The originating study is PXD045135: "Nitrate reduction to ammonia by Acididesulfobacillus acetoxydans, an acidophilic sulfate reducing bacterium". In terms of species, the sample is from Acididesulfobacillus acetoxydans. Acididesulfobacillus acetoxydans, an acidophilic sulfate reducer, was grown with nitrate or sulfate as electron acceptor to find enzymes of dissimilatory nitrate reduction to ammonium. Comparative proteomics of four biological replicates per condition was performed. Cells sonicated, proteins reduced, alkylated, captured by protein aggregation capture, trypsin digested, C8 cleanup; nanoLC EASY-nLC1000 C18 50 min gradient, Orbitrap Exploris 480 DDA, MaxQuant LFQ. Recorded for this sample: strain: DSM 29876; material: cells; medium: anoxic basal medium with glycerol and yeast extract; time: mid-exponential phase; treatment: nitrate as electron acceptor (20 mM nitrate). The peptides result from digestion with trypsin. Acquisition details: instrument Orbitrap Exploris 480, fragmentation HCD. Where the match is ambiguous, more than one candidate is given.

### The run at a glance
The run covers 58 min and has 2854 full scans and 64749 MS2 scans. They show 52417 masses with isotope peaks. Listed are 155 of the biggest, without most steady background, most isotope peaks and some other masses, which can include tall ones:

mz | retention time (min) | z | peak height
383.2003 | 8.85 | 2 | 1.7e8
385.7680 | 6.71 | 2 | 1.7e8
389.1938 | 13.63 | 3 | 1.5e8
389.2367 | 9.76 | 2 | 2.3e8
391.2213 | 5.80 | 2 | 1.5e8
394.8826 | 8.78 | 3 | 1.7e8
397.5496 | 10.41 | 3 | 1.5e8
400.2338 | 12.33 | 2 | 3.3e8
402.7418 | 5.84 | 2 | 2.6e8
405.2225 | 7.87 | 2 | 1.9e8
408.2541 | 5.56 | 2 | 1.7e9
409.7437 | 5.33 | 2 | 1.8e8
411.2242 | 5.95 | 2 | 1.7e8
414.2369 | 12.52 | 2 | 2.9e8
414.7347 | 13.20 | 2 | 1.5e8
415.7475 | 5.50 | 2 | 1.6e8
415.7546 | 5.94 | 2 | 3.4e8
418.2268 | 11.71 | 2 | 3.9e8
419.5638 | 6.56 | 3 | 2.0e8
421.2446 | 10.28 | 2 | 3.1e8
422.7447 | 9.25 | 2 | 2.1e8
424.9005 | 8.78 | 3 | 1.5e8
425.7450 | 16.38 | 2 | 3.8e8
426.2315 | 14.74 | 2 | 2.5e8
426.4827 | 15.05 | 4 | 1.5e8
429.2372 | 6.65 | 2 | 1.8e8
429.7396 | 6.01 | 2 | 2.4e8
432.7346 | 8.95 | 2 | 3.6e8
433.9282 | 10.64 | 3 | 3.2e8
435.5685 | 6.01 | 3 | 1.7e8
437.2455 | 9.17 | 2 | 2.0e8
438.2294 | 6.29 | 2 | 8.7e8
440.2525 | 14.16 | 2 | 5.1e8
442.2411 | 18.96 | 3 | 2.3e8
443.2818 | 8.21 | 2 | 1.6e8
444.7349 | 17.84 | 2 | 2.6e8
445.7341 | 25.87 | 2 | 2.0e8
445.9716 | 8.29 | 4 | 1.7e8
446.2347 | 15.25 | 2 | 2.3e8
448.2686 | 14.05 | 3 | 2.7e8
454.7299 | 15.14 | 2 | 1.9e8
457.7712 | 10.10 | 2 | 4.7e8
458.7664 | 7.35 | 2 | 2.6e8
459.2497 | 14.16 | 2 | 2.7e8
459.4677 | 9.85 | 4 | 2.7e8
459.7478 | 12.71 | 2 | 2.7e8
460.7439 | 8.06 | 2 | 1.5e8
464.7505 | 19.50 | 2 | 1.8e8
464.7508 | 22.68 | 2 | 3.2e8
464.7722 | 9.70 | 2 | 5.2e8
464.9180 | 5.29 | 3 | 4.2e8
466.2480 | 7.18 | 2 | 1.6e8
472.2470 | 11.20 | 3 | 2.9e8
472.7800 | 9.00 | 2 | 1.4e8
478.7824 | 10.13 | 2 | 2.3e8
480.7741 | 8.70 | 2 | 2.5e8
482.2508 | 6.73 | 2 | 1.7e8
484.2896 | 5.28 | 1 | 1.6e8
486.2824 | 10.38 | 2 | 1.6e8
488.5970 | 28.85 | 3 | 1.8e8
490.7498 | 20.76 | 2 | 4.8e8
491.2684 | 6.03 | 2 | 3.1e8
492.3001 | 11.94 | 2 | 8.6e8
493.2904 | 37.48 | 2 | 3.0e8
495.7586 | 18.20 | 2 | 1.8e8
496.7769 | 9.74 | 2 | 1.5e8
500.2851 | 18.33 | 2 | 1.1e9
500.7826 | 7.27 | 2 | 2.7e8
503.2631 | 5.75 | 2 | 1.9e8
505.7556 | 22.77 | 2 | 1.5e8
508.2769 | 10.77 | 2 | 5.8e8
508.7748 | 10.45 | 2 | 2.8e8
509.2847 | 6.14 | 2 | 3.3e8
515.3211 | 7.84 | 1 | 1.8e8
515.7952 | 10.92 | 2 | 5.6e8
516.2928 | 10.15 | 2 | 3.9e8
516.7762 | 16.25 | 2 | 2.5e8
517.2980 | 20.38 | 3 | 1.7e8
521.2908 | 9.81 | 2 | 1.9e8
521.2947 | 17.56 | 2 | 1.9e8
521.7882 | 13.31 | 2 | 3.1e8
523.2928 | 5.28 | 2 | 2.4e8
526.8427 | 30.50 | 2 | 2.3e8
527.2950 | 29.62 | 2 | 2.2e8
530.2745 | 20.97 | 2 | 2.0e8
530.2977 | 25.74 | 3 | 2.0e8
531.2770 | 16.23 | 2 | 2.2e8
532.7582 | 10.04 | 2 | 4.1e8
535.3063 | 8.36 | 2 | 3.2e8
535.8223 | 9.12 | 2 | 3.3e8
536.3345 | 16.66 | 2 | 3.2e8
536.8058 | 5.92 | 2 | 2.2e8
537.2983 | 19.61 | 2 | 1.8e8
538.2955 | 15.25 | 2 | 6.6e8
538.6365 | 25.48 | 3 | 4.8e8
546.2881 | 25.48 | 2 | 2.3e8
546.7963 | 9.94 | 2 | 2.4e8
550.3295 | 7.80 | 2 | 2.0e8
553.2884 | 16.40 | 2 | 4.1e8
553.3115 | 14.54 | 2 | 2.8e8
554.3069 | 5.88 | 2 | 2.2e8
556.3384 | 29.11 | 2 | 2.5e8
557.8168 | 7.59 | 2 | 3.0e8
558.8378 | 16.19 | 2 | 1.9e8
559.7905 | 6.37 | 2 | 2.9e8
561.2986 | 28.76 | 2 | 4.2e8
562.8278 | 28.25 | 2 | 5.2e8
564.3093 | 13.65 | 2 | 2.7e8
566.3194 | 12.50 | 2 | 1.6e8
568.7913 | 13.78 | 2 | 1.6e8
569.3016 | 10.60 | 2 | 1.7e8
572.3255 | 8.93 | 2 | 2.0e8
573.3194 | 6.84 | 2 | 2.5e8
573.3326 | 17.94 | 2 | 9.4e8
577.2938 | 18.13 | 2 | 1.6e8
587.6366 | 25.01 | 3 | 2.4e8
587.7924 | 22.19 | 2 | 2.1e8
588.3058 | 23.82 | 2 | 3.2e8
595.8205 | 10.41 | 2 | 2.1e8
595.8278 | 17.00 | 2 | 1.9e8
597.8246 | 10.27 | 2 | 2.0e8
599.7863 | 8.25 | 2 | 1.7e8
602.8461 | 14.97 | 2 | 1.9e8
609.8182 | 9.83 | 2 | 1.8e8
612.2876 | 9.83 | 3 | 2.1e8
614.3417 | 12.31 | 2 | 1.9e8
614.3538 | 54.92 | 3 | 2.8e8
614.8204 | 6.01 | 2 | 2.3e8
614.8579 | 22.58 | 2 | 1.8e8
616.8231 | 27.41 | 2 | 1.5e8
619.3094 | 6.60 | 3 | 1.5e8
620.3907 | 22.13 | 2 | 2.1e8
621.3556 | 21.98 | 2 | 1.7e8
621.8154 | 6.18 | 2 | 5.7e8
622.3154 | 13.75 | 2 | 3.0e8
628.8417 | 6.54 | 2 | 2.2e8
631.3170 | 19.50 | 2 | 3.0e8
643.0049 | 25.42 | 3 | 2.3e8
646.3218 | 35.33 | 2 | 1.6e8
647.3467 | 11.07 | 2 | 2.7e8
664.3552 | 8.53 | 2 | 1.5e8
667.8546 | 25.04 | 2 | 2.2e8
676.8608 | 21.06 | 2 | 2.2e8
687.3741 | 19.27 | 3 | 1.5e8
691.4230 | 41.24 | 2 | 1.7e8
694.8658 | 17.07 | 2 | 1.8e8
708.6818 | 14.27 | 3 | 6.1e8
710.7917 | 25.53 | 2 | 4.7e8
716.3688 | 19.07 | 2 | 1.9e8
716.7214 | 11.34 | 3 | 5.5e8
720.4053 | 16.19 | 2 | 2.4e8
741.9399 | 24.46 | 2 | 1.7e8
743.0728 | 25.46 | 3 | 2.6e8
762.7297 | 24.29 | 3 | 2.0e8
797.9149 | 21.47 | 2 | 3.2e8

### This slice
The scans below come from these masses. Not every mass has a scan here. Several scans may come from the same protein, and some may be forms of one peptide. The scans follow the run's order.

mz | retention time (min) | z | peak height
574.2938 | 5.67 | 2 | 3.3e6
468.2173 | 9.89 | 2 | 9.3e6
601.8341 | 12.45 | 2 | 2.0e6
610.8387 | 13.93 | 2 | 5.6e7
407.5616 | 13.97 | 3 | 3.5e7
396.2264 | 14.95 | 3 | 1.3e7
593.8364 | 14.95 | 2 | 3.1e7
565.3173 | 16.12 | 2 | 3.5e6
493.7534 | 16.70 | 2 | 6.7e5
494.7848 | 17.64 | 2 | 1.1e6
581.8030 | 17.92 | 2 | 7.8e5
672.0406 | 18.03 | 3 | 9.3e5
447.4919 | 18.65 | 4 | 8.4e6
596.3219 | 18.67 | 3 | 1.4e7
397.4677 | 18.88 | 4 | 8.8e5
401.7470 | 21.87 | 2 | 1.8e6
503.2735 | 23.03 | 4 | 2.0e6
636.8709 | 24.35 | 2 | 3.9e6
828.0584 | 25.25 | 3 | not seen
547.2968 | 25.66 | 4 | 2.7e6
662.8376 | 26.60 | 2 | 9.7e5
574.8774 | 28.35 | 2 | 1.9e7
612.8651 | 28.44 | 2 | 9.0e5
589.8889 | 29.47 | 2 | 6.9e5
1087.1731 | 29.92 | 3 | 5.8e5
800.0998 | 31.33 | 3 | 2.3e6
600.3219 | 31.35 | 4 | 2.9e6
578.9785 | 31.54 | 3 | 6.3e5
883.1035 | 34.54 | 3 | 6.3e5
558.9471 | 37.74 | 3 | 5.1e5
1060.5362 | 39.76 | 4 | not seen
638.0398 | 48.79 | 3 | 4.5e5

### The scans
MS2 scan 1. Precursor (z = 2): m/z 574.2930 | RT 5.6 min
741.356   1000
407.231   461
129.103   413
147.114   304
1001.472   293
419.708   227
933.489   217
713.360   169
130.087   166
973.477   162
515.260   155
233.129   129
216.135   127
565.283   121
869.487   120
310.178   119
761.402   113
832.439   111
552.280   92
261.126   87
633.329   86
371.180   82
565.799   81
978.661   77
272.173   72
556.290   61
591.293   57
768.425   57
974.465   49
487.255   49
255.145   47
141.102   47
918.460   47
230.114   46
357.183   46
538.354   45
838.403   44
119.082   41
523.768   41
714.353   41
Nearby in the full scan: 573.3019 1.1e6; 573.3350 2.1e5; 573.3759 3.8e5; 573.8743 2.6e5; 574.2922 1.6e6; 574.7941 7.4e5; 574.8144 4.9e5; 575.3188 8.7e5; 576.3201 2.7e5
Best hit: TQREPEPYK
Confidence: 99%
Peak assignments:
m/z 129.103: y1-H2O
m/z 130.087: y1-NH3
m/z 147.114: y1
m/z 230.114: b2
m/z 233.129: internal-PY-CO
m/z 261.126: internal-PY
m/z 310.178: y2
m/z 371.180: b6^2
m/z 407.231: y3
m/z 419.708: b7^2
m/z 515.260: b4
m/z 523.768: y8^2
m/z 565.283: p-H2O^2
m/z 633.329: y5
m/z 713.360: a6
m/z 741.356: b6
m/z 838.403: b7
m/z 973.477: a8
m/z 1001.472: b8
Probable second peptide in the scan: SKTAGIAM[Oxidation]TPR (2+), giving b2 216.135, y2 272.173, y5 591.293, y7 761.402, y8 832.439, y9 933.489

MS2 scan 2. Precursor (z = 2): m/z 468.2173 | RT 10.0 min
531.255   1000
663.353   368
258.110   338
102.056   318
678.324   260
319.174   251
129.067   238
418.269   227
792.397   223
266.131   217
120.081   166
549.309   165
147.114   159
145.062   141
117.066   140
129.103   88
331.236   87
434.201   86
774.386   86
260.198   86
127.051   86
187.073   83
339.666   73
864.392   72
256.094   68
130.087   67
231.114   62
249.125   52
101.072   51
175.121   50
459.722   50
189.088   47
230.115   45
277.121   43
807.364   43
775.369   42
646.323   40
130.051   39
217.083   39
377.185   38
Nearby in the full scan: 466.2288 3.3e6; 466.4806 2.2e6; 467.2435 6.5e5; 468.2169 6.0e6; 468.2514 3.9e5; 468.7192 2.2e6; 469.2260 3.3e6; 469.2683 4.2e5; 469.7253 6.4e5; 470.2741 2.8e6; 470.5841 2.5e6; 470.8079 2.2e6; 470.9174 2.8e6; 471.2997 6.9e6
Best hit: AGEFPDGSR
Confidence: 99%
Peak assignments:
m/z 101.072: a2
m/z 102.056: imm(E)
m/z 117.066: internal-GS-CO
m/z 120.081: imm(F)
m/z 127.051: internal-GS-H2O
m/z 129.067: b2
m/z 145.062: internal-GS
m/z 175.121: y1
m/z 187.073: internal-GE
m/z 230.115: a3
m/z 249.125: internal-EF-CO
m/z 258.110: b3
m/z 266.131: y5^2
m/z 277.121: internal-EF
m/z 319.174: y3
m/z 339.666: y6^2
m/z 434.201: y4
m/z 531.255: y5
m/z 678.324: y6
m/z 807.364: y7
m/z 864.392: y8

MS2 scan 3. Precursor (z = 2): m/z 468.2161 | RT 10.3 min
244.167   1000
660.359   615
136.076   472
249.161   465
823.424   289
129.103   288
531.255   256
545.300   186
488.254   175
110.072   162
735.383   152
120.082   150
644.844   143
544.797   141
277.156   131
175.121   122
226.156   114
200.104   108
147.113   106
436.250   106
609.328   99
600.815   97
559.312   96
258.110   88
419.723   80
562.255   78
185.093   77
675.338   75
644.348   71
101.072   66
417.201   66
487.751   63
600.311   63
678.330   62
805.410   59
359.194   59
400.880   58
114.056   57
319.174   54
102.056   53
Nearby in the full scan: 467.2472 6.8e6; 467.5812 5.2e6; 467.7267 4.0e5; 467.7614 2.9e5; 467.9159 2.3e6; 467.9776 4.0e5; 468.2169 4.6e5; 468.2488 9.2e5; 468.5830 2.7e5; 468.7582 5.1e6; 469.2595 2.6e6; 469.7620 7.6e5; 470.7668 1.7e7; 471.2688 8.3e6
The same precursor as scan 2 and at about the same time. Shared peaks include scan 2's b3, y1, y3, y5 and y6.
Best hit: AGEFPDGSR
Confidence: 90%
Peak assignments:
m/z 101.072: a2
m/z 102.056: imm(E)
m/z 120.082: imm(F)
m/z 175.121: y1
m/z 258.110: b3
m/z 319.174: y3
m/z 531.255: y5
m/z 678.330: y6
Probable second peptide in the scan: IYTTVDPK (2+), giving y1 147.113, y2 244.167, b2 277.156, y3 359.194, y5 559.312, y6 660.359, y7 823.424

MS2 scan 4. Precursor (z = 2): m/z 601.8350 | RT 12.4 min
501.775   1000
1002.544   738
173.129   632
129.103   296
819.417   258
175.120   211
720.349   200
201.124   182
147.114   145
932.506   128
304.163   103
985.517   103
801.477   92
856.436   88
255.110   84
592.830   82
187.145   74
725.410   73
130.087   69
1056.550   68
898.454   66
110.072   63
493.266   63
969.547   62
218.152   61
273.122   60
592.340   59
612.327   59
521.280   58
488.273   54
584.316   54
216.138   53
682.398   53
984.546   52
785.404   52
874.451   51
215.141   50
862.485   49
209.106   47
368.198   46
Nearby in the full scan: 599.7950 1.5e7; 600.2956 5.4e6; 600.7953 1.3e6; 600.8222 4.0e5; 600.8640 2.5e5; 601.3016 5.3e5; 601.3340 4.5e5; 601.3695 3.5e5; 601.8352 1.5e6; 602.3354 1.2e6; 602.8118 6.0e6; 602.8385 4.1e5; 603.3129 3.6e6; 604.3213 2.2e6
Best hit: TVPLRDTW[Oxidation]AK
Confidence: 40%
Peak assignments:
m/z 129.103: y1-H2O
m/z 130.087: y1-NH3
m/z 147.114: y1
m/z 173.129: a2
m/z 201.124: b2
m/z 218.152: y2
m/z 493.266: b8^2
m/z 501.775: y8^2
m/z 521.280: y4
m/z 592.830: p-H2O^2
m/z 682.398: b6
m/z 785.404: internal-PLRDTW[Oxidation]
m/z 984.546: y8-H2O
m/z 985.517: b8
m/z 1002.544: y8
m/z 1056.550: b9

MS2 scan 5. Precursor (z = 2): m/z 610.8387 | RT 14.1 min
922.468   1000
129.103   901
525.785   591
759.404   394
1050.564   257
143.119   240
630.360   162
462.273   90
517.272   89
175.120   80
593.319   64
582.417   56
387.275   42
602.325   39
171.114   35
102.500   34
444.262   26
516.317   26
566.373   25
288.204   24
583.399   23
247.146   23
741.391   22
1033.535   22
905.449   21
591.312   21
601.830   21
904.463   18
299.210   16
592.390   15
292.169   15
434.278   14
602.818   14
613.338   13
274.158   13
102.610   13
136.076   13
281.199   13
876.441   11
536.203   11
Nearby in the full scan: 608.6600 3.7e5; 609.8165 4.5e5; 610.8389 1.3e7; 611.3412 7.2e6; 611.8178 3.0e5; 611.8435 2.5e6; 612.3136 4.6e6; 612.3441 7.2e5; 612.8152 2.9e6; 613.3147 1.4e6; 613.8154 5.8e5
Best hit: GIKYENEVIR
Confidence: 99%
Peak assignments:
m/z 136.076: imm(Y)
m/z 143.119: a2
m/z 171.114: b2
m/z 175.120: y1
m/z 281.199: b3-H2O
m/z 288.204: y2
m/z 292.169: internal-KY
m/z 299.210: b3
m/z 387.275: y3
m/z 434.278: a4
m/z 444.262: b4-H2O
m/z 462.273: b4
m/z 516.317: y4
m/z 517.272: y8-NH3^2
m/z 525.785: y8^2
m/z 536.203: internal-YENE
m/z 591.312: b5
m/z 601.830: p-H2O^2
m/z 602.325: p-NH3^2
m/z 613.338: y5-NH3
m/z 630.360: y5
m/z 741.391: y6-H2O
m/z 759.404: y6
m/z 904.463: y7-H2O
m/z 905.449: y7-NH3
m/z 922.468: y7
m/z 1033.535: y8-NH3
m/z 1050.564: y8

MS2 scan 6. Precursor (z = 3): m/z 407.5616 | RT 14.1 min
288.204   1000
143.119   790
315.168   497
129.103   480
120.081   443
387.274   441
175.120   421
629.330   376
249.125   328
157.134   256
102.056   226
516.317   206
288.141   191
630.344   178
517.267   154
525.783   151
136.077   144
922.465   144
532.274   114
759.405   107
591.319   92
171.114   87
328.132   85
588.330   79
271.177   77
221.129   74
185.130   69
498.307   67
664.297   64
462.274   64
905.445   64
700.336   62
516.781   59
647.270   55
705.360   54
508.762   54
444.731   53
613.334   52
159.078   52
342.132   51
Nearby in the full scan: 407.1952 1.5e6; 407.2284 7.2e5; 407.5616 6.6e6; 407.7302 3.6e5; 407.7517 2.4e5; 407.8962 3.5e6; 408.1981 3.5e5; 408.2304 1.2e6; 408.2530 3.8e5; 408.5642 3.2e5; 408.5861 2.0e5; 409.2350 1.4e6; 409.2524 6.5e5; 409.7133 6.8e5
The same neutral mass as scan 5, in a different charge state and at about the same time. The peaks in common include scan 5's b5, y1, y2, y3, y4, y6, y7 and y8^2.
Best hit: GIKYENEVIR
Confidence: 99%
Peak assignments:
m/z 102.056: imm(E)
m/z 136.077: imm(Y)
m/z 143.119: a2
m/z 171.114: b2
m/z 175.120: y1
m/z 271.177: y2-NH3
m/z 288.204: y2
m/z 387.274: y3
m/z 462.274: b4
m/z 498.307: y4-H2O
m/z 516.317: y4
m/z 516.781: y8-H2O^2
m/z 517.267: y8-NH3^2
m/z 525.783: y8^2
m/z 591.319: b5
m/z 613.334: y5-NH3
m/z 705.360: b6
m/z 759.405: y6
m/z 905.445: y7-NH3
m/z 922.465: y7

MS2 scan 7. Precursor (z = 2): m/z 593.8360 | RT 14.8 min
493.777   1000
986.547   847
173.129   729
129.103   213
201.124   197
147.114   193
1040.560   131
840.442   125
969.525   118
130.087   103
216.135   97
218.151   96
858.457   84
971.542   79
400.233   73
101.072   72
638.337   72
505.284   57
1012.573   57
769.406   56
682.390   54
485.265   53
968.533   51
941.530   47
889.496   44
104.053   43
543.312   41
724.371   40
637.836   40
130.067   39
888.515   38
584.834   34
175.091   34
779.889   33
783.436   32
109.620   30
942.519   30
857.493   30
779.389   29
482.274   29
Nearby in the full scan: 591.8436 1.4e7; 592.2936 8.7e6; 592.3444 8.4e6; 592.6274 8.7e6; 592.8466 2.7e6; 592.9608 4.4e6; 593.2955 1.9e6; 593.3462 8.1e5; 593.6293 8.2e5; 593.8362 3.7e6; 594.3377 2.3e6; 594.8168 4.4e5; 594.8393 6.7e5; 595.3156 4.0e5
Best hit: TVPLRDTWAK
Confidence: 99%
Peak assignments:
m/z 129.103: y1-H2O
m/z 130.087: y1-NH3
m/z 147.114: y1
m/z 173.129: a2
m/z 201.124: b2
m/z 218.151: y2
m/z 482.274: internal-PLRD
m/z 485.265: b8^2
m/z 493.777: y8^2
m/z 505.284: y4
m/z 543.312: y9^2
m/z 584.834: p-H2O^2
m/z 682.390: b6
m/z 769.406: internal-PLRDTW
m/z 783.436: b7
m/z 889.496: y7
m/z 941.530: a8
m/z 968.533: y8-H2O
m/z 969.525: b8
m/z 986.547: y8
m/z 1040.560: b9

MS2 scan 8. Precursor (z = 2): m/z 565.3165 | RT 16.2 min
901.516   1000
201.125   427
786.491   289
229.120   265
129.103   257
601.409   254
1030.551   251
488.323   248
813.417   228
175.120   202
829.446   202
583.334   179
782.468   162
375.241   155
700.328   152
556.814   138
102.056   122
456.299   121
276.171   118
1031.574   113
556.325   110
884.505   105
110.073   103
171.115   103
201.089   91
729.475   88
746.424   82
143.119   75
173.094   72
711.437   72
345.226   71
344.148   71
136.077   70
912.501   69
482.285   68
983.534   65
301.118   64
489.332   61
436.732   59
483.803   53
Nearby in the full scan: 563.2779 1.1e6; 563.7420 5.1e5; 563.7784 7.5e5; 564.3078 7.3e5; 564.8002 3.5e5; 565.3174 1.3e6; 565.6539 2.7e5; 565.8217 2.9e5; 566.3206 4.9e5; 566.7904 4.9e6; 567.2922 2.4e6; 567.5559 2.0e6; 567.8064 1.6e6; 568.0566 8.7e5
Best hit: VEDGQILVTR
Confidence: 99%
Peak assignments:
m/z 102.056: imm(E)
m/z 175.120: y1
m/z 201.125: a2
m/z 229.120: b2
m/z 276.171: y2
m/z 301.118: internal-DGQ
m/z 344.148: b3
m/z 375.241: y3
m/z 488.323: y4
m/z 556.325: p-H2O^2
m/z 556.814: p-NH3^2
m/z 601.409: y5
m/z 729.475: y6
m/z 786.491: y7
m/z 884.505: y8-NH3
m/z 901.516: y8
m/z 1030.551: y9

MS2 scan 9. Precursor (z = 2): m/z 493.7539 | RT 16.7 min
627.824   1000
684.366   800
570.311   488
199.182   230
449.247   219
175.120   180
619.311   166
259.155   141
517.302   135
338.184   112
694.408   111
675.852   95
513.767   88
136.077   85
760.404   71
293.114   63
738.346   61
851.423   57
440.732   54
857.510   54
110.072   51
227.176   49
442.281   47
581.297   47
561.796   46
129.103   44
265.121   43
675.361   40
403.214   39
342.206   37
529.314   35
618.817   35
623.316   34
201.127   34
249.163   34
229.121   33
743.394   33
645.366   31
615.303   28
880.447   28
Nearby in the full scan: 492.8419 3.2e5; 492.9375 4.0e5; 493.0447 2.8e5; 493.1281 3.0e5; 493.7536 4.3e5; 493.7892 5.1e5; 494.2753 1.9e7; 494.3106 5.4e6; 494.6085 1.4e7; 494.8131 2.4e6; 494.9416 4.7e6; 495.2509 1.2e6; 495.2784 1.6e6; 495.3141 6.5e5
Best hit: ISHAEHHR
Confidence: 85%
Peak assignments:
m/z 110.072: imm(H)
m/z 175.120: y1
m/z 201.127: b2
m/z 338.184: b3

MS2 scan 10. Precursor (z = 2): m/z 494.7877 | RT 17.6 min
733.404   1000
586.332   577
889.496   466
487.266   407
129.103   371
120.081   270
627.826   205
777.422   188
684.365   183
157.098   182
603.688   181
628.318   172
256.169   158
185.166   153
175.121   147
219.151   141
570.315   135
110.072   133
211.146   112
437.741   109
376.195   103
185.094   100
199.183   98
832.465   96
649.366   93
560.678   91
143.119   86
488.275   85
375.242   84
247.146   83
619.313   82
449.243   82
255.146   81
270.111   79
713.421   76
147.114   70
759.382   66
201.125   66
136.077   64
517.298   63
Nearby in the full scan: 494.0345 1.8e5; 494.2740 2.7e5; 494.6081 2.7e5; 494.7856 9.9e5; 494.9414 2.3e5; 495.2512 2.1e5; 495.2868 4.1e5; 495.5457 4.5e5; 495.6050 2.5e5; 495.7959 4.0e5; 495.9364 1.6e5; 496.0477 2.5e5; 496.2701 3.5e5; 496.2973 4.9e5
Best hit: VGVFVNTPR
Confidence: 99%
Peak assignments:
m/z 120.081: imm(F)
m/z 129.103: a2
m/z 157.098: b2
m/z 175.121: y1
m/z 219.151: internal-VF-CO
m/z 247.146: internal-VF
m/z 255.146: y2-NH3
m/z 256.169: b3
m/z 487.266: y4
m/z 586.332: y5
m/z 733.404: y6
m/z 832.465: y7
m/z 889.496: y8

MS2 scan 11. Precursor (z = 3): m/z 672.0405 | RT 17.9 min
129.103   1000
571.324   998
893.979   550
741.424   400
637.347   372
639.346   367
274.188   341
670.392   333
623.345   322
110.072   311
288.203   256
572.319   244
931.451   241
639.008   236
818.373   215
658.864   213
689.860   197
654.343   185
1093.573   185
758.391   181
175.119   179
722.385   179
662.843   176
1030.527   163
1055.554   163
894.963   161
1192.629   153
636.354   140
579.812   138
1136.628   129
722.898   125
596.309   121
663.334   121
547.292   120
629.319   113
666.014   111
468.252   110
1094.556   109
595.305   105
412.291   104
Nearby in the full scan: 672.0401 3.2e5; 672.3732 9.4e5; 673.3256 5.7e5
Best hit: VKGTLHWVSAGHAVPAEVR
Confidence: 99%
Peak assignments:
m/z 110.072: imm(H)
m/z 175.119: y1
m/z 274.188: y2
m/z 468.252: y9^2
m/z 547.292: y11^2
m/z 571.324: y5
m/z 637.347: b12^2
m/z 670.392: y6
m/z 689.860: y13^2
m/z 722.385: b14^2
m/z 741.424: y7
m/z 758.391: y14^2
m/z 893.979: y17^2
m/z 1093.573: y11
m/z 1136.628: b11
m/z 1192.629: y12

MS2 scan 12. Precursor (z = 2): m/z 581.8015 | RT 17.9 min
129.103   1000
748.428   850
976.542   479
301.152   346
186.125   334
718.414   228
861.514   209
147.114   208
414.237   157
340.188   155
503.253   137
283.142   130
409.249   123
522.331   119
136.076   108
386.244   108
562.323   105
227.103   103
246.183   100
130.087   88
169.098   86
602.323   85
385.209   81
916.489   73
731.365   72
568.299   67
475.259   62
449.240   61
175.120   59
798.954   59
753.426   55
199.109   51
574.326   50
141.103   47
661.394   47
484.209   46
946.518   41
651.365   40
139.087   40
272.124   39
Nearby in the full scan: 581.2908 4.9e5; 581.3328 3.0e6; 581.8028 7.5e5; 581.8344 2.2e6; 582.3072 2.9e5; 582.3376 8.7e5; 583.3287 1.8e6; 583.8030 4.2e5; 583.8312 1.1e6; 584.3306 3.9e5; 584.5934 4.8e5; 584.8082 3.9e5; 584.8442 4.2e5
Best hit: ESDLGVLSSGAK
Confidence: 90%
Peak assignments:
m/z 129.103: y1-H2O
m/z 130.087: y1-NH3
m/z 147.114: y1
m/z 449.240: y5
m/z 484.209: b5-H2O
m/z 562.323: y6
m/z 661.394: y7
m/z 718.414: y8
m/z 946.518: y10
Probable second peptide in the scan: GKDLPELYVK (2+), giving b2 186.125, y2 246.183, b3 301.152, y3 409.249, b4 414.237, y4 522.331, y6 748.428, y7 861.514, b8 916.489, y8 976.542

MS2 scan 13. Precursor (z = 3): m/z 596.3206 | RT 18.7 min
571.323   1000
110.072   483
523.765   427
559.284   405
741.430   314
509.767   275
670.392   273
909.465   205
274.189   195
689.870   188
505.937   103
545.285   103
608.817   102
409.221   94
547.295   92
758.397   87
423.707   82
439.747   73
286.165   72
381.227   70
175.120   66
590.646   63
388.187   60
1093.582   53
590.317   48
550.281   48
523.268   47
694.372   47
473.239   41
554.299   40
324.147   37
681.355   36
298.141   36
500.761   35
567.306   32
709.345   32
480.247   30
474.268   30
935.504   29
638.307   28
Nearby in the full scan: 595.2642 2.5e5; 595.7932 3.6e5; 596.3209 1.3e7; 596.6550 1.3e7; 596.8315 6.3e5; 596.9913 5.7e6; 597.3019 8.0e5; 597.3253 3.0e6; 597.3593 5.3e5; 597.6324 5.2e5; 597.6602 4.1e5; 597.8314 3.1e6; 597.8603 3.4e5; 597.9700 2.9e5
Relative to scan 11, the neutral mass is about 227.16 Da lighter. Shared peaks include scan 11's y2, y5, y6, y7, y11, y11^2, y13^2 and y14^2. Shifted by that mass, divided by the ion's charge: that scan's b11 to 909.465 (b9 here), b12^2 to 523.765 (b10^2 here), b14^2 to 608.817 (b12^2 here).
Best hit: GTLHWVSAGHAVPAEVR
Confidence: 99%
Peak assignments:
m/z 110.072: imm(H)
m/z 175.120: y1
m/z 274.189: y2
m/z 286.165: y5^2
m/z 298.141: internal-PAE
m/z 324.147: internal-HW
m/z 381.227: a4
m/z 409.221: b4
m/z 439.747: y8^2
m/z 474.268: y4
m/z 505.937: y14^3
m/z 523.765: b10^2
m/z 547.295: y11^2
m/z 550.281: b11-H2O^2
m/z 554.299: y5-NH3
m/z 559.284: b11^2
m/z 571.323: y5
m/z 590.317: p-H2O^3
m/z 590.646: p-NH3^3
m/z 608.817: b12^2
m/z 670.392: y6
m/z 681.355: y13-NH3^2
m/z 689.870: y13^2
m/z 694.372: b6
m/z 741.430: y7
m/z 758.397: y14^2
m/z 909.465: b9
m/z 935.504: y9
m/z 1093.582: y11

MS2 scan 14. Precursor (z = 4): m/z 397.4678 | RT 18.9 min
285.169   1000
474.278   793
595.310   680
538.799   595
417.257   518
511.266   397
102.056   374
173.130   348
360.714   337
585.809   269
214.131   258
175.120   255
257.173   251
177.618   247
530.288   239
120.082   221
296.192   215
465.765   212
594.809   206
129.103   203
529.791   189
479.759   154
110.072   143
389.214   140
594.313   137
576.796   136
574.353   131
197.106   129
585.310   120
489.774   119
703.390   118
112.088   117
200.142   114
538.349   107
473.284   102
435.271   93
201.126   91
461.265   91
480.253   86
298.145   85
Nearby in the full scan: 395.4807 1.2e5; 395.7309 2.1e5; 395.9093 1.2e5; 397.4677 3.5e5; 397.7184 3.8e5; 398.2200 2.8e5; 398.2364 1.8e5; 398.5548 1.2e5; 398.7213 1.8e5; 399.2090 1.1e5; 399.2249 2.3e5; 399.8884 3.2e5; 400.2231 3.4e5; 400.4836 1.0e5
Best hit: GRAPEENLELFRR
Confidence: 99%
Peak assignments:
m/z 102.056: imm(E)
m/z 112.088: imm(R-NH3)
m/z 120.082: imm(F)
m/z 175.120: y1
m/z 197.106: b2-NH3
m/z 214.131: b2
m/z 257.173: a3
m/z 285.169: b3
m/z 296.192: y4^2
m/z 360.714: y5^2
m/z 417.257: y6^2
m/z 461.265: y3-NH3
m/z 465.765: y7-NH3^2
m/z 474.278: y7^2
m/z 511.266: b5
m/z 529.791: y8-H2O^2
m/z 530.288: y8-NH3^2
m/z 538.799: y8^2
m/z 574.353: y4-NH3
m/z 594.313: y9-H2O^2
m/z 594.809: y9-NH3^2
m/z 703.390: y5-NH3

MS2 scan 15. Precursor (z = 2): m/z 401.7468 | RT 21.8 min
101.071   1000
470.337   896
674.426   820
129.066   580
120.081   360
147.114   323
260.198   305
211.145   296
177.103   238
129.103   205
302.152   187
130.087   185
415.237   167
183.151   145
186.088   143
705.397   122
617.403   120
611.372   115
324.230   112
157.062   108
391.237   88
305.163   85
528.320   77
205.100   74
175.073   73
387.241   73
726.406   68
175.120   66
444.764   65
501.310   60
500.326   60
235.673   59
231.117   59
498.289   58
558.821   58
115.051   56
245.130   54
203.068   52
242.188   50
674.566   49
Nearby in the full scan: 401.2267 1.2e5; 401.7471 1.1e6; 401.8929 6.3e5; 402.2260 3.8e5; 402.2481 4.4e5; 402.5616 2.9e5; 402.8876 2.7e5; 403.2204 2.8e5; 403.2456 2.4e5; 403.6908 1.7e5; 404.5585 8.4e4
Best hit: GAGFPIIK
Confidence: 99%
Peak assignments:
m/z 101.071: a2
m/z 120.081: imm(F)
m/z 129.066: b2
m/z 129.103: y1-H2O
m/z 130.087: y1-NH3
m/z 147.114: y1
m/z 183.151: internal-PI-CO
m/z 186.088: b3
m/z 211.145: internal-PI
m/z 235.673: y4^2
m/z 242.188: y2-H2O
m/z 245.130: internal-FP
m/z 260.198: y2
m/z 302.152: internal-GFP
m/z 324.230: internal-PII
m/z 415.237: internal-GFPI
m/z 470.337: y4
m/z 617.403: y5
m/z 674.426: y6

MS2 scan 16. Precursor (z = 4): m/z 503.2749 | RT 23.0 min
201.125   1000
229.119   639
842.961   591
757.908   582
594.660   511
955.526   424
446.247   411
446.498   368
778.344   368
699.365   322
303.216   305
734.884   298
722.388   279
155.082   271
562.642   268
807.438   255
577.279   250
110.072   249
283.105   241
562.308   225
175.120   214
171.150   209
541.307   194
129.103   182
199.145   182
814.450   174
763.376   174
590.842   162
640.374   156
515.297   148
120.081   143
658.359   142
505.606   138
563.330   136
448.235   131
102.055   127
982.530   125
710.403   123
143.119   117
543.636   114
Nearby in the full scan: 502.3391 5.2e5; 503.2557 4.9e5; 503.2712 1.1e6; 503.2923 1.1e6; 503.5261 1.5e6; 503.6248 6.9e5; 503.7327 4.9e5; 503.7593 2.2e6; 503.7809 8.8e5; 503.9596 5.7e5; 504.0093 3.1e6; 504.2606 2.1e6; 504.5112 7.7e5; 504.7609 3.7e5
Best hit: VEPGLAQARPGSHFQFLR
Confidence: 99%
Peak assignments:
m/z 102.055: imm(E)
m/z 110.072: imm(H)
m/z 120.081: imm(F)
m/z 155.082: internal-PG
m/z 175.120: y1
m/z 201.125: a2
m/z 229.119: b2
m/z 446.247: y16^4
m/z 446.498: y16^4 13C
m/z 505.606: y13^3
m/z 562.308: y15^3
m/z 562.642: y15^3 13C
m/z 563.330: y4
m/z 594.660: y16^3
m/z 658.359: y11^2
m/z 710.403: y5
m/z 722.388: y12^2
m/z 757.908: y13^2
m/z 814.450: y14^2
m/z 842.961: y15^2

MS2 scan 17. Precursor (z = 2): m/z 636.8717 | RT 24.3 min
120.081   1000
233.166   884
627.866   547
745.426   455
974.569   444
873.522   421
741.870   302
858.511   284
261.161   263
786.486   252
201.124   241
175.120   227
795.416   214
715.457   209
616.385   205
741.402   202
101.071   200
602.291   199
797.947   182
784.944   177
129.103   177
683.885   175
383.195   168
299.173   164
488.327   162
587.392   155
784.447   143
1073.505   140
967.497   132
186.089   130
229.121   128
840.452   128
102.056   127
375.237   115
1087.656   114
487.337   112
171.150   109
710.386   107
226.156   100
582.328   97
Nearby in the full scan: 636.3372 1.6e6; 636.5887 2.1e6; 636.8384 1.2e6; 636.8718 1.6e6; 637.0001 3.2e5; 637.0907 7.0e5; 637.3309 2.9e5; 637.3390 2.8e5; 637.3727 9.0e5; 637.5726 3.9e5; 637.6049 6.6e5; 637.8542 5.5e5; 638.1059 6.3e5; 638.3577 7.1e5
Best hit: QGLTSAQVLLSR
Confidence: 99%
Peak assignments:
m/z 101.071: a1
m/z 175.120: y1
m/z 186.089: b2
m/z 299.173: b3
m/z 375.237: y3
m/z 383.195: b4-NH3
m/z 488.327: y4
m/z 587.392: y5
m/z 627.866: p-H2O^2
m/z 715.457: y6
m/z 786.486: y7
m/z 873.522: y8
m/z 974.569: y9
m/z 1087.656: y10

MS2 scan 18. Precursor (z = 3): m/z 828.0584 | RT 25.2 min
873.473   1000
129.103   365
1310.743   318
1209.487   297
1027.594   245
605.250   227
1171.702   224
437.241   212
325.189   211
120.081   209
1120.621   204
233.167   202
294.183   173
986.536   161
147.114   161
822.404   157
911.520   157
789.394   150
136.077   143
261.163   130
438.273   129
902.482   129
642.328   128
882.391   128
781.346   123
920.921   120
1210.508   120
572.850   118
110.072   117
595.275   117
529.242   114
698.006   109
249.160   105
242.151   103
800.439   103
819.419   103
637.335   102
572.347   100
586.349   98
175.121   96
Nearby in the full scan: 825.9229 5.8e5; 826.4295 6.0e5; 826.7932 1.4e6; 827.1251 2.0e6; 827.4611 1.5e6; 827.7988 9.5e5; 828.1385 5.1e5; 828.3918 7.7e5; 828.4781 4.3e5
Best hit: LYDHLFLKENPDDTGEGEDFK
Confidence: 99%
Peak assignments:
m/z 110.072: imm(H)
m/z 120.081: imm(F)
m/z 129.103: y1-H2O
m/z 136.077: imm(Y)
m/z 147.114: y1
m/z 249.160: a2
m/z 294.183: y2
m/z 529.242: b4
m/z 595.275: y5
m/z 605.250: y11^2
m/z 637.335: b10^2
m/z 642.328: b5
m/z 781.346: y7
m/z 789.394: b6
m/z 882.391: y8
m/z 902.482: b7
m/z 920.921: y16^2
m/z 1209.487: y11

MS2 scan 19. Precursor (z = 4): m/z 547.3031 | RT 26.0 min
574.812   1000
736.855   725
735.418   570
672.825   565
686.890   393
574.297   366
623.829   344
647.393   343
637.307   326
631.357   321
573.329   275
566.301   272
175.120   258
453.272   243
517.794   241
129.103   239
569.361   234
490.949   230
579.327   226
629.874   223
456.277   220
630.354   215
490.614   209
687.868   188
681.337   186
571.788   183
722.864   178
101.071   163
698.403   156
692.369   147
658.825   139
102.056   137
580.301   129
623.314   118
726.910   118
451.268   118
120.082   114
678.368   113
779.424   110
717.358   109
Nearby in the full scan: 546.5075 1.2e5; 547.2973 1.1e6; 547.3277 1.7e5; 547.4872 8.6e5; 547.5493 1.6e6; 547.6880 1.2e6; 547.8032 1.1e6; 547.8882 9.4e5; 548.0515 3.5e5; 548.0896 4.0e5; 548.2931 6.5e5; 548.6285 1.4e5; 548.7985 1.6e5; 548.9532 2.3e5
Best hit: AKIDMASPNLNLRDPVLYR
Confidence: 90%
Peak assignments:
m/z 175.120: y1
m/z 451.268: y3
m/z 490.614: y12^3
m/z 490.949: y12^3 13C
m/z 573.329: y9^2
m/z 629.874: y10^2
m/z 647.393: y5
m/z 686.890: y11^2
m/z 717.358: b7
m/z 726.910: y12-NH3^2
m/z 735.418: y12^2

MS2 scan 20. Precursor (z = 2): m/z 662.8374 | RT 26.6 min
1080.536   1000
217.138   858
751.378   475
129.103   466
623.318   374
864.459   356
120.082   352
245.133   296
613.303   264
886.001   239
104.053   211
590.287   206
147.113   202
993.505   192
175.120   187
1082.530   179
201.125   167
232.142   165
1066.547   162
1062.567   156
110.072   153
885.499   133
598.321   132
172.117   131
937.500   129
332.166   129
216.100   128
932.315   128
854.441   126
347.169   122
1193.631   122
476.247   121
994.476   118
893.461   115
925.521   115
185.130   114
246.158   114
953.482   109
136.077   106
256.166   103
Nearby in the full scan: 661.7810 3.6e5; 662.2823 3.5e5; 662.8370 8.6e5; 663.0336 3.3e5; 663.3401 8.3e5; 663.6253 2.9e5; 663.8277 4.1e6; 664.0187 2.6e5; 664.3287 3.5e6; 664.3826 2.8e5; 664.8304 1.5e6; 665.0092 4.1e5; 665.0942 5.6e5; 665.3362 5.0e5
Best hit: MLSELQFTEAR
Confidence: 99%
Peak assignments:
m/z 104.053: imm(M)
m/z 120.082: imm(F)
m/z 175.120: y1
m/z 201.125: internal-LS
m/z 217.138: a2
m/z 245.133: b2
m/z 246.158: y2
m/z 332.166: b3
m/z 476.247: y4
m/z 623.318: y5
m/z 751.378: y6
m/z 864.459: y7
m/z 993.505: y8
m/z 1080.536: y9
m/z 1193.631: y10

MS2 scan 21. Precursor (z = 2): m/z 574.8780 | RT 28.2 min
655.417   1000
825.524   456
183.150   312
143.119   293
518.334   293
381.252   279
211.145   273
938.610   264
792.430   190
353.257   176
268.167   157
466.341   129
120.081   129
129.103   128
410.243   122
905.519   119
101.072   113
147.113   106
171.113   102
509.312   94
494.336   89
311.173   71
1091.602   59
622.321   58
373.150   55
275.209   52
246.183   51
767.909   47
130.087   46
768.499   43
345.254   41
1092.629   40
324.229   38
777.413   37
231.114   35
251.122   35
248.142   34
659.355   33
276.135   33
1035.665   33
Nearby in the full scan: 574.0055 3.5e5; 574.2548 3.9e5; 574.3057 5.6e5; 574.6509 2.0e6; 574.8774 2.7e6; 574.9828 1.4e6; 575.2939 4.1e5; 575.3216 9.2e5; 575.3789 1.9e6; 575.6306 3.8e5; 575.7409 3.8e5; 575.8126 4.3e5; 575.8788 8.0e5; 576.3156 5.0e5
Best hit: LPIGIPGGVVVK
Confidence: 99%
Peak assignments:
m/z 129.103: y1-H2O
m/z 130.087: y1-NH3
m/z 143.119: internal-IG-CO
m/z 147.113: y1
m/z 171.113: internal-IG
m/z 183.150: a2
m/z 211.145: b2
m/z 246.183: y2
m/z 268.167: internal-PIG
m/z 311.173: internal-PGGV
m/z 324.229: b3
m/z 345.254: y3
m/z 353.257: a4
m/z 381.252: b4
m/z 410.243: internal-PGGVV
m/z 466.341: a5
m/z 494.336: b5
m/z 509.312: internal-PGGVVV
m/z 518.334: y11^2
m/z 655.417: y7
m/z 768.499: y8
m/z 825.524: y9
m/z 938.610: y10
m/z 1035.665: y11

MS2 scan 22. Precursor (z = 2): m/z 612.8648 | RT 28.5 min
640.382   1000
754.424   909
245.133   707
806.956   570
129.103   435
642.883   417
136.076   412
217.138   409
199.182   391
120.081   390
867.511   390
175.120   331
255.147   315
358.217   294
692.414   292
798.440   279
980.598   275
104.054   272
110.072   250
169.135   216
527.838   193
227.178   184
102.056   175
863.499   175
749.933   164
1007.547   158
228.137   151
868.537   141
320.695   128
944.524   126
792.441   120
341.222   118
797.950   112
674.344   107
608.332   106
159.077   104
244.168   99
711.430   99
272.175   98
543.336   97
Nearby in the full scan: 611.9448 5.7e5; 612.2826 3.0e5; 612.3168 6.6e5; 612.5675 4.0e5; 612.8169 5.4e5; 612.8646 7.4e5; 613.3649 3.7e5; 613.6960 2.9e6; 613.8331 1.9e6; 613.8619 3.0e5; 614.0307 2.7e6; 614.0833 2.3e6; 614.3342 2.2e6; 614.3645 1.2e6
Best hit: IMLINPPASLR
Confidence: 99%
Peak assignments:
m/z 104.054: imm(M)
m/z 159.077: internal-AS
m/z 175.120: y1
m/z 199.182: internal-LI-CO
m/z 217.138: a2
m/z 227.178: internal-LI
m/z 228.137: internal-IN
m/z 245.133: b2
m/z 320.695: y6^2
m/z 341.222: internal-LIN
m/z 358.217: b3
m/z 640.382: y6
m/z 754.424: y7
m/z 867.511: y8
m/z 980.598: y9

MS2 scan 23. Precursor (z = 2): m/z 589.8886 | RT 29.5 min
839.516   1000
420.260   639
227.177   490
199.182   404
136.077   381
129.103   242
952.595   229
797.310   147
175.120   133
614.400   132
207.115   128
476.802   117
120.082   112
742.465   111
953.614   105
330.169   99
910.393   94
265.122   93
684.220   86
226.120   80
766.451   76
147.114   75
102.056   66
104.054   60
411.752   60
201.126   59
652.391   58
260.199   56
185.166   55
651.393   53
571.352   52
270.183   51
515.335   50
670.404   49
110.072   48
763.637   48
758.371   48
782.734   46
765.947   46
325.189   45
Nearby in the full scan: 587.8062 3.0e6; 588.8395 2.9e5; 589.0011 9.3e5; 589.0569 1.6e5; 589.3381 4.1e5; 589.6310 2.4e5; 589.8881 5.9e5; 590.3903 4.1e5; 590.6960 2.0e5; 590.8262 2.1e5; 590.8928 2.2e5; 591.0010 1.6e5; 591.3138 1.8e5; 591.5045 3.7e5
Best hit: LILPQVQVIR
Confidence: 99%
Peak assignments:
m/z 175.120: y1
m/z 199.182: a2
m/z 226.120: internal-PQ
m/z 227.177: b2
m/z 325.189: internal-PQV
m/z 411.752: y7-NH3^2
m/z 420.260: y7^2
m/z 476.802: y8^2
m/z 515.335: y4
m/z 614.400: y5
m/z 742.465: y6
m/z 839.516: y7
m/z 952.595: y8

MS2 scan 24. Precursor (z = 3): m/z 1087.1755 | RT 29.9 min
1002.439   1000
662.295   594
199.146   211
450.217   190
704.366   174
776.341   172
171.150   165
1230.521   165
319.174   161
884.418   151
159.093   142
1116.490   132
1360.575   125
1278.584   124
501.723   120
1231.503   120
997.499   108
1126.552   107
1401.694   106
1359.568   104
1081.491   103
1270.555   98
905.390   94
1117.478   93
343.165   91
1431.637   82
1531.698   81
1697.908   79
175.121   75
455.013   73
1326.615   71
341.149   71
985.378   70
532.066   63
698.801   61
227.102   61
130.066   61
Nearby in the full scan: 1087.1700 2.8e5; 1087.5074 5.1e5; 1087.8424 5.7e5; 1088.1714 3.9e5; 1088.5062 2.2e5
Best hit: VVLDNYPEDKVEWLEAENNPENPDMGSR
Confidence: 90%
Peak assignments:
m/z 159.093: imm(W)
m/z 171.150: a2
m/z 175.121: y1
m/z 199.146: b2
m/z 227.102: internal-PE
m/z 319.174: y3
m/z 341.149: internal-NPE
m/z 343.165: internal-LDN
m/z 450.217: y4
m/z 501.723: y9^2
m/z 662.295: y6
m/z 704.366: b6
m/z 776.341: y7
m/z 905.390: y8
m/z 1002.439: y9
m/z 1081.491: p-NH3^3
m/z 1116.490: y10
m/z 1230.521: y11
m/z 1278.584: y22^2
m/z 1359.568: y12
m/z 1360.575: y12 13C
m/z 1401.694: b12

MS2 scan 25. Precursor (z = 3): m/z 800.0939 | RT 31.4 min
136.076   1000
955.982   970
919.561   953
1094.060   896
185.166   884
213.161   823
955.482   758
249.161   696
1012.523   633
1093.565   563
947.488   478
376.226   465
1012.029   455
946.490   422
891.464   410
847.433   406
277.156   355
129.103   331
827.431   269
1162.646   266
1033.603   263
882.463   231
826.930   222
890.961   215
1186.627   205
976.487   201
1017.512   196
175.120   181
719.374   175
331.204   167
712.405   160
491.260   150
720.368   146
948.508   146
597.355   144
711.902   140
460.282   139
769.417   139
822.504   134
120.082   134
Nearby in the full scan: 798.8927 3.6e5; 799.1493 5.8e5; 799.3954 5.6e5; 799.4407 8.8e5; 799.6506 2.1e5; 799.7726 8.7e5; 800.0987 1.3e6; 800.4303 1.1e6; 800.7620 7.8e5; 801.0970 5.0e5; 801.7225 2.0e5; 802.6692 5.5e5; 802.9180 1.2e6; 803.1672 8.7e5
Best hit: VLYIEQDDFLENPPKKFFR
Confidence: 99%
Peak assignments:
m/z 120.082: imm(F)
m/z 136.076: imm(Y)
m/z 175.120: y1
m/z 185.166: a2
m/z 213.161: b2
m/z 249.161: internal-LY-CO
m/z 277.156: internal-LY
m/z 376.226: b3
m/z 460.282: y7^2
m/z 597.355: y4
m/z 711.902: y11^2
m/z 712.405: y11^2 13C
m/z 769.417: y12^2
m/z 822.504: y6
m/z 826.930: y13^2
m/z 827.431: y13^2 13C
m/z 890.961: y14^2
m/z 891.464: y14^2 13C
m/z 919.561: y7
m/z 955.482: y15^2
m/z 955.982: y15^2 13C
m/z 1012.029: y16^2
m/z 1012.523: y16^2 13C
m/z 1033.603: y8
m/z 1093.565: y17^2
m/z 1094.060: y17^2 13C
m/z 1162.646: y9

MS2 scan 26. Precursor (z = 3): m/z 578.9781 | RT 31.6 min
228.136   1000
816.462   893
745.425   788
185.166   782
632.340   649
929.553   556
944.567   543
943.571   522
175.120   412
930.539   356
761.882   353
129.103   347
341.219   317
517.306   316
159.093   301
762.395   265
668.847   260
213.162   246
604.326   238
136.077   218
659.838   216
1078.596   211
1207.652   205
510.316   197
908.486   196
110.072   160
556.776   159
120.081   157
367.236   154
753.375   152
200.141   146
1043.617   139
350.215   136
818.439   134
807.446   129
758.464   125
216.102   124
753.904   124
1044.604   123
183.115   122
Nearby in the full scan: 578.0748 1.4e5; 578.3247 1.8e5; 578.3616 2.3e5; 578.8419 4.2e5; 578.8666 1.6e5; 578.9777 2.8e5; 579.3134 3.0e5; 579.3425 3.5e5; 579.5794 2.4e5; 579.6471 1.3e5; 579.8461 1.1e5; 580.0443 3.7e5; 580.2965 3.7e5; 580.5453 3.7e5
Best hit: VLWEEGLTDEKFLR
Confidence: 99%
Peak assignments:
m/z 120.081: imm(F)
m/z 159.093: imm(W)
m/z 175.120: y1
m/z 185.166: a2
m/z 213.162: b2
m/z 604.326: y10^2
m/z 659.838: y11-H2O^2
m/z 668.847: y11^2
m/z 753.375: y12-NH3^2
m/z 761.882: y12^2
m/z 807.446: y6
m/z 818.439: y13^2
m/z 908.486: y7
m/z 1078.596: y9
m/z 1207.652: y10
Probable second peptide in the scan: LNLALDALTGR (2+), giving b2 228.136, b3 341.219, y6 632.340, y7 745.425, y8 816.462, y9 929.553

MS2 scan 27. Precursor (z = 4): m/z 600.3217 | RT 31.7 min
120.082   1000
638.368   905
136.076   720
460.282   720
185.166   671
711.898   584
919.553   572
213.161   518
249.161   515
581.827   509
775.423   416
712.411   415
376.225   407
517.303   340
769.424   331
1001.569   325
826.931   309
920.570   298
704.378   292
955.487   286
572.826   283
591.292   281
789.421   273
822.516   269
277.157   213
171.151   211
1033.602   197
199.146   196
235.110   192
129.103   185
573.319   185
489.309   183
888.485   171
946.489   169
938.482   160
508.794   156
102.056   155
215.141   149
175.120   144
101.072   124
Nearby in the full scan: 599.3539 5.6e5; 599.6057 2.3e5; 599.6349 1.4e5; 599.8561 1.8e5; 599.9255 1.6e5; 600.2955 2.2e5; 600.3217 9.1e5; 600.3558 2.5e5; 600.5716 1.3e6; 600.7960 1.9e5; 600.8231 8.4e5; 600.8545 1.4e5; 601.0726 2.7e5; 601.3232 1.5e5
The same neutral mass as scan 25, at another charge and at about the same time. Shared peaks include that scan's y1, y7, y7^2, y8, y11^2, y12^2, y13^2 and y15^2.
Best hit: VLYIEQDDFLENPPKKFFR
Confidence: 99%
Peak assignments:
m/z 101.072: imm(Q)
m/z 102.056: imm(E)
m/z 120.082: imm(F)
m/z 136.076: imm(Y)
m/z 175.120: y1
m/z 185.166: a2
m/z 213.161: b2
m/z 249.161: internal-LY-CO
m/z 277.157: internal-LY
m/z 376.225: b3
m/z 460.282: y7^2
m/z 489.309: b4
m/z 508.794: y8-NH3^2
m/z 517.303: y8^2
m/z 572.826: y9-H2O^2
m/z 573.319: y9-NH3^2
m/z 581.827: y9^2
m/z 638.368: y10^2
m/z 711.898: y11^2
m/z 769.424: y12^2
m/z 826.931: y13^2
m/z 919.553: y7
m/z 955.487: y15^2
m/z 1033.602: y8

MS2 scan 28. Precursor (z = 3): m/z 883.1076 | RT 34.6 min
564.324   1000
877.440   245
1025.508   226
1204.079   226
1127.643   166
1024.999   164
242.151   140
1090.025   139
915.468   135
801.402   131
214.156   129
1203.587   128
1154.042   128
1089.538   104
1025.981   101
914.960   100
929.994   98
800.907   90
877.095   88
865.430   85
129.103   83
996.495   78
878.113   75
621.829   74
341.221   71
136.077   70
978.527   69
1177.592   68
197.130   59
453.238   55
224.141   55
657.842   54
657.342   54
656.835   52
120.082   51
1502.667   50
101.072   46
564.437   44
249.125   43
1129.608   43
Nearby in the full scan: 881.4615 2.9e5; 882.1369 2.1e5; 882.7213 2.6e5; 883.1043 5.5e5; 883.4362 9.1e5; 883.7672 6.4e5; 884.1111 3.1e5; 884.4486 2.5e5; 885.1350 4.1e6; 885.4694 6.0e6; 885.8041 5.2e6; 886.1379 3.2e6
Best hit: QLVEEGYVEGWDDPRMPTLSGLR
Confidence: 90%
Peak assignments:
m/z 101.072: a1
m/z 136.077: imm(Y)
m/z 214.156: a2
m/z 224.141: b2-H2O
m/z 242.151: b2
m/z 341.221: b3
m/z 453.238: b4-NH3
m/z 564.324: y10^2
m/z 621.829: y11^2
m/z 800.907: y14^2
m/z 801.402: y14^2 13C
m/z 865.430: y15^2
m/z 877.095: p-H2O^3
m/z 877.440: p-NH3^3
m/z 914.960: y16^2
m/z 915.468: y16^2 13C
m/z 996.495: y17^2
m/z 1024.999: y18^2
m/z 1025.508: y18^2 13C
m/z 1089.538: y19^2
m/z 1127.643: y10
m/z 1154.042: y20^2
m/z 1203.587: y21^2
m/z 1204.079: y21^2 13C
m/z 1502.667: b13-H2O

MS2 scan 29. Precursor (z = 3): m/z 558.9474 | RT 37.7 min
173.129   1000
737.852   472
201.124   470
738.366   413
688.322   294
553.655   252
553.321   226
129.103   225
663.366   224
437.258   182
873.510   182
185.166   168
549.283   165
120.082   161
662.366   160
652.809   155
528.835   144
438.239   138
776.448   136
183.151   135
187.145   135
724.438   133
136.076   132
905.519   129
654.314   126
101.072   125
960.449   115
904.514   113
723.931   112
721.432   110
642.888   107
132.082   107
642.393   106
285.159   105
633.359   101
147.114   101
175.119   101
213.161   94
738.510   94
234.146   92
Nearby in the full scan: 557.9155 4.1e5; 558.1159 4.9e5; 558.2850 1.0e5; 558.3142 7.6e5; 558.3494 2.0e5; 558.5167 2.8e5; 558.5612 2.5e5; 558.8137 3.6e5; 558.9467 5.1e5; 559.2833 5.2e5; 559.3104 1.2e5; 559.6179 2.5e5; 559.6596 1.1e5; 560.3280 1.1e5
Best hit: SLVANMVQGVTDGFSK, carrying a sodium ion in place of a proton (+21.982 Da) at an undetermined site
Confidence: 40%
Peak assignments:
m/z 101.072: imm(Q)
m/z 120.082: imm(F)
m/z 129.103: y1-H2O
m/z 147.114: y1
m/z 173.129: a2
m/z 201.124: b2
m/z 234.146: y2
m/z 285.159: internal-VAN
m/z 438.239: y4
m/z 652.809: y12^2
m/z 688.322: y13^2
m/z 737.852: y14^2
m/z 960.449: y9

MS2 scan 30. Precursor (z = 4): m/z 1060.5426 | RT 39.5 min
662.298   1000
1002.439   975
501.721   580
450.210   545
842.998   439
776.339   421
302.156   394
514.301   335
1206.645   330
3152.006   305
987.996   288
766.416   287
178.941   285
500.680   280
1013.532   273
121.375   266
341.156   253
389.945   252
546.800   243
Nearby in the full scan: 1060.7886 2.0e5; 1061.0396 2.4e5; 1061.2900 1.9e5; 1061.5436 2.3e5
Compared with scan 24, this peptide measures about 979.64 Da heavier. Shared peaks include scan 24's y4, y6, y7, y9 and y9^2.
Best hit: VMAVLKPLKVVLDNYPEDKVEWLEAENNPENPDMGSR
Confidence: 60%
Peak assignments:
m/z 302.156: b3
m/z 450.210: y4
m/z 501.721: y9^2
m/z 514.301: b5
m/z 662.298: y6
m/z 776.339: y7
m/z 1002.439: y9

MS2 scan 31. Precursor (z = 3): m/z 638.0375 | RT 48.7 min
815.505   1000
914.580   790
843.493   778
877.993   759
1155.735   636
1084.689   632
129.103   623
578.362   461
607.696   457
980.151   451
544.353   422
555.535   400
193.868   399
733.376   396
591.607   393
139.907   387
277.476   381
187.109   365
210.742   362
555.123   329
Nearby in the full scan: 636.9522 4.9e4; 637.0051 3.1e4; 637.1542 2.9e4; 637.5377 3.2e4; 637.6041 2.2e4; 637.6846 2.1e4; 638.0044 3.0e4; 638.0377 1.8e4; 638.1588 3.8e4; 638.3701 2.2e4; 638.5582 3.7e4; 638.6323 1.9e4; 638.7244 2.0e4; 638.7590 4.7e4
Best hit: GGISEEALAGIVSAIAGLKR
Confidence: 90%
Peak assignments:
m/z 544.353: y5
m/z 578.362: y12^2
m/z 815.505: y8
m/z 914.580: y9
m/z 1084.689: y11
m/z 1155.735: y12

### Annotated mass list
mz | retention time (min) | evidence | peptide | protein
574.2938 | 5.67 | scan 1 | TQREPEPYK | rplF
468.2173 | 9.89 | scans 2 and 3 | AGEFPDGSR | glnS
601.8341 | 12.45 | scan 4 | TVPLRDTW[Oxidation]AK (only a guess) | glnS, if the peptide is right
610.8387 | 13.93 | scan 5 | GIKYENEVIR | rplF
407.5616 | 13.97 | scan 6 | GIKYENEVIR | rplF
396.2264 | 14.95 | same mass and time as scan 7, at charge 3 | TVPLRDTWAK | glnS
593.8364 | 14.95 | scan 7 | TVPLRDTWAK | glnS
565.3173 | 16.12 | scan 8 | VEDGQILVTR | rplF
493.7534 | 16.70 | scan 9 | ISHAEHHR | glnS
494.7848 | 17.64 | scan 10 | VGVFVNTPR | trpF
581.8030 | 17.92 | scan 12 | ESDLGVLSSGAK | Molybdopterin oxidoreductase (A0A8S0Y3Z7)
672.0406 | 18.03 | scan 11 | VKGTLHWVSAGHAVPAEVR | glnS
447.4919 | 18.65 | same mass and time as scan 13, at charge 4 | GTLHWVSAGHAVPAEVR | glnS
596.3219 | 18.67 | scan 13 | GTLHWVSAGHAVPAEVR | glnS
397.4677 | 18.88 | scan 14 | GRAPEENLELFRR | glnS
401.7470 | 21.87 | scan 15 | GAGFPIIK | trpF
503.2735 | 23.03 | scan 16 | VEPGLAQARPGSHFQFLR | glnS
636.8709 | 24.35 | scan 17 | QGLTSAQVLLSR | proB
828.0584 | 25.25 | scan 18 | LYDHLFLKENPDDTGEGEDFK | glnS
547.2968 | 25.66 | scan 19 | AKIDMASPNLNLRDPVLYR | glnS
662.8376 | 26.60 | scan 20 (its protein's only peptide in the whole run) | MLSELQFTEAR | Antitoxin of toxin-antitoxin, RelE / RelB, TA system (A0A8S0VVR5) (rests on one peptide)
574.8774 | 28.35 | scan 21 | LPIGIPGGVVVK | rplF
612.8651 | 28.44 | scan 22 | IMLINPPASLR | B12-binding domain protein (A0A8S0XAT8)
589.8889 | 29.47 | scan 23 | LILPQVQVIR | Small GTP-binding protein (A0A8S0Y209)
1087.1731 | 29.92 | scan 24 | VVLDNYPEDKVEWLEAENNPENPDMGSR | glnS
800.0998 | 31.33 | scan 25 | VLYIEQDDFLENPPKKFFR | glnS
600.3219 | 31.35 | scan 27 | VLYIEQDDFLENPPKKFFR | glnS
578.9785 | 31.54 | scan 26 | VLWEEGLTDEKFLR | Molybdopterin oxidoreductase (A0A8S0Y3Z7)
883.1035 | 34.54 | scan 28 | QLVEEGYVEGWDDPRMPTLSGLR | glnS
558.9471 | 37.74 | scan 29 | SLVANMVQGVTDGFSK with a sodium ion in place of a proton (+21.982 Da); the site is not settled (only a guess) | rplF, if the peptide is right
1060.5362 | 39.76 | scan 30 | VMAVLKPLKVVLDNYPEDKVEWLEAENNPENPDMGSR (uncertain) | glnS, if the peptide is right
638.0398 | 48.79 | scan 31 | GGISEEALAGIVSAIAGLKR | proB

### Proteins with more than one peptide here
- Scans 1, 5, 6, 8 and 21: 4 peptides of Large ribosomal subunit protein uL6 (rplF, A0A8S0XAN4). These scans cover residues 7-18, 45-54, 150-158 and 161-170 of its 184 residues. Scan 29 may belong here too.
- Scans 2, 3, 7, 9, 11, 13, 14, 16, 18, 19, 24, 25, 27 and 28: 12 peptides of Glutamine--tRNA ligase (glnS, A0A8S0VX68). These scans cover residues 157-169, 172-180, 184-210, 285-307, 361-388, 395-413, 464-503, 519-536 and 557-566 of its 573 residues. Scans 4 and 30 may belong here too.
- Scans 10 and 15: 2 peptides of N-(5'-phosphoribosyl)anthranilate isomerase (trpF, A0A8S0WZN8). These scans cover residues 57-65 and 93-100 of its 218 residues.
- Scans 12 and 26: 2 peptides of Molybdopterin oxidoreductase (DEACI_1719, A0A8S0Y3Z7). These scans cover residues 230-243 and 663-674 of its 692 residues.
- Scans 17 and 31: 2 peptides of Glutamate 5-kinase (proB, A0A8S0WYT8). These scans cover residues 22-41 and 95-106 of its 381 residues.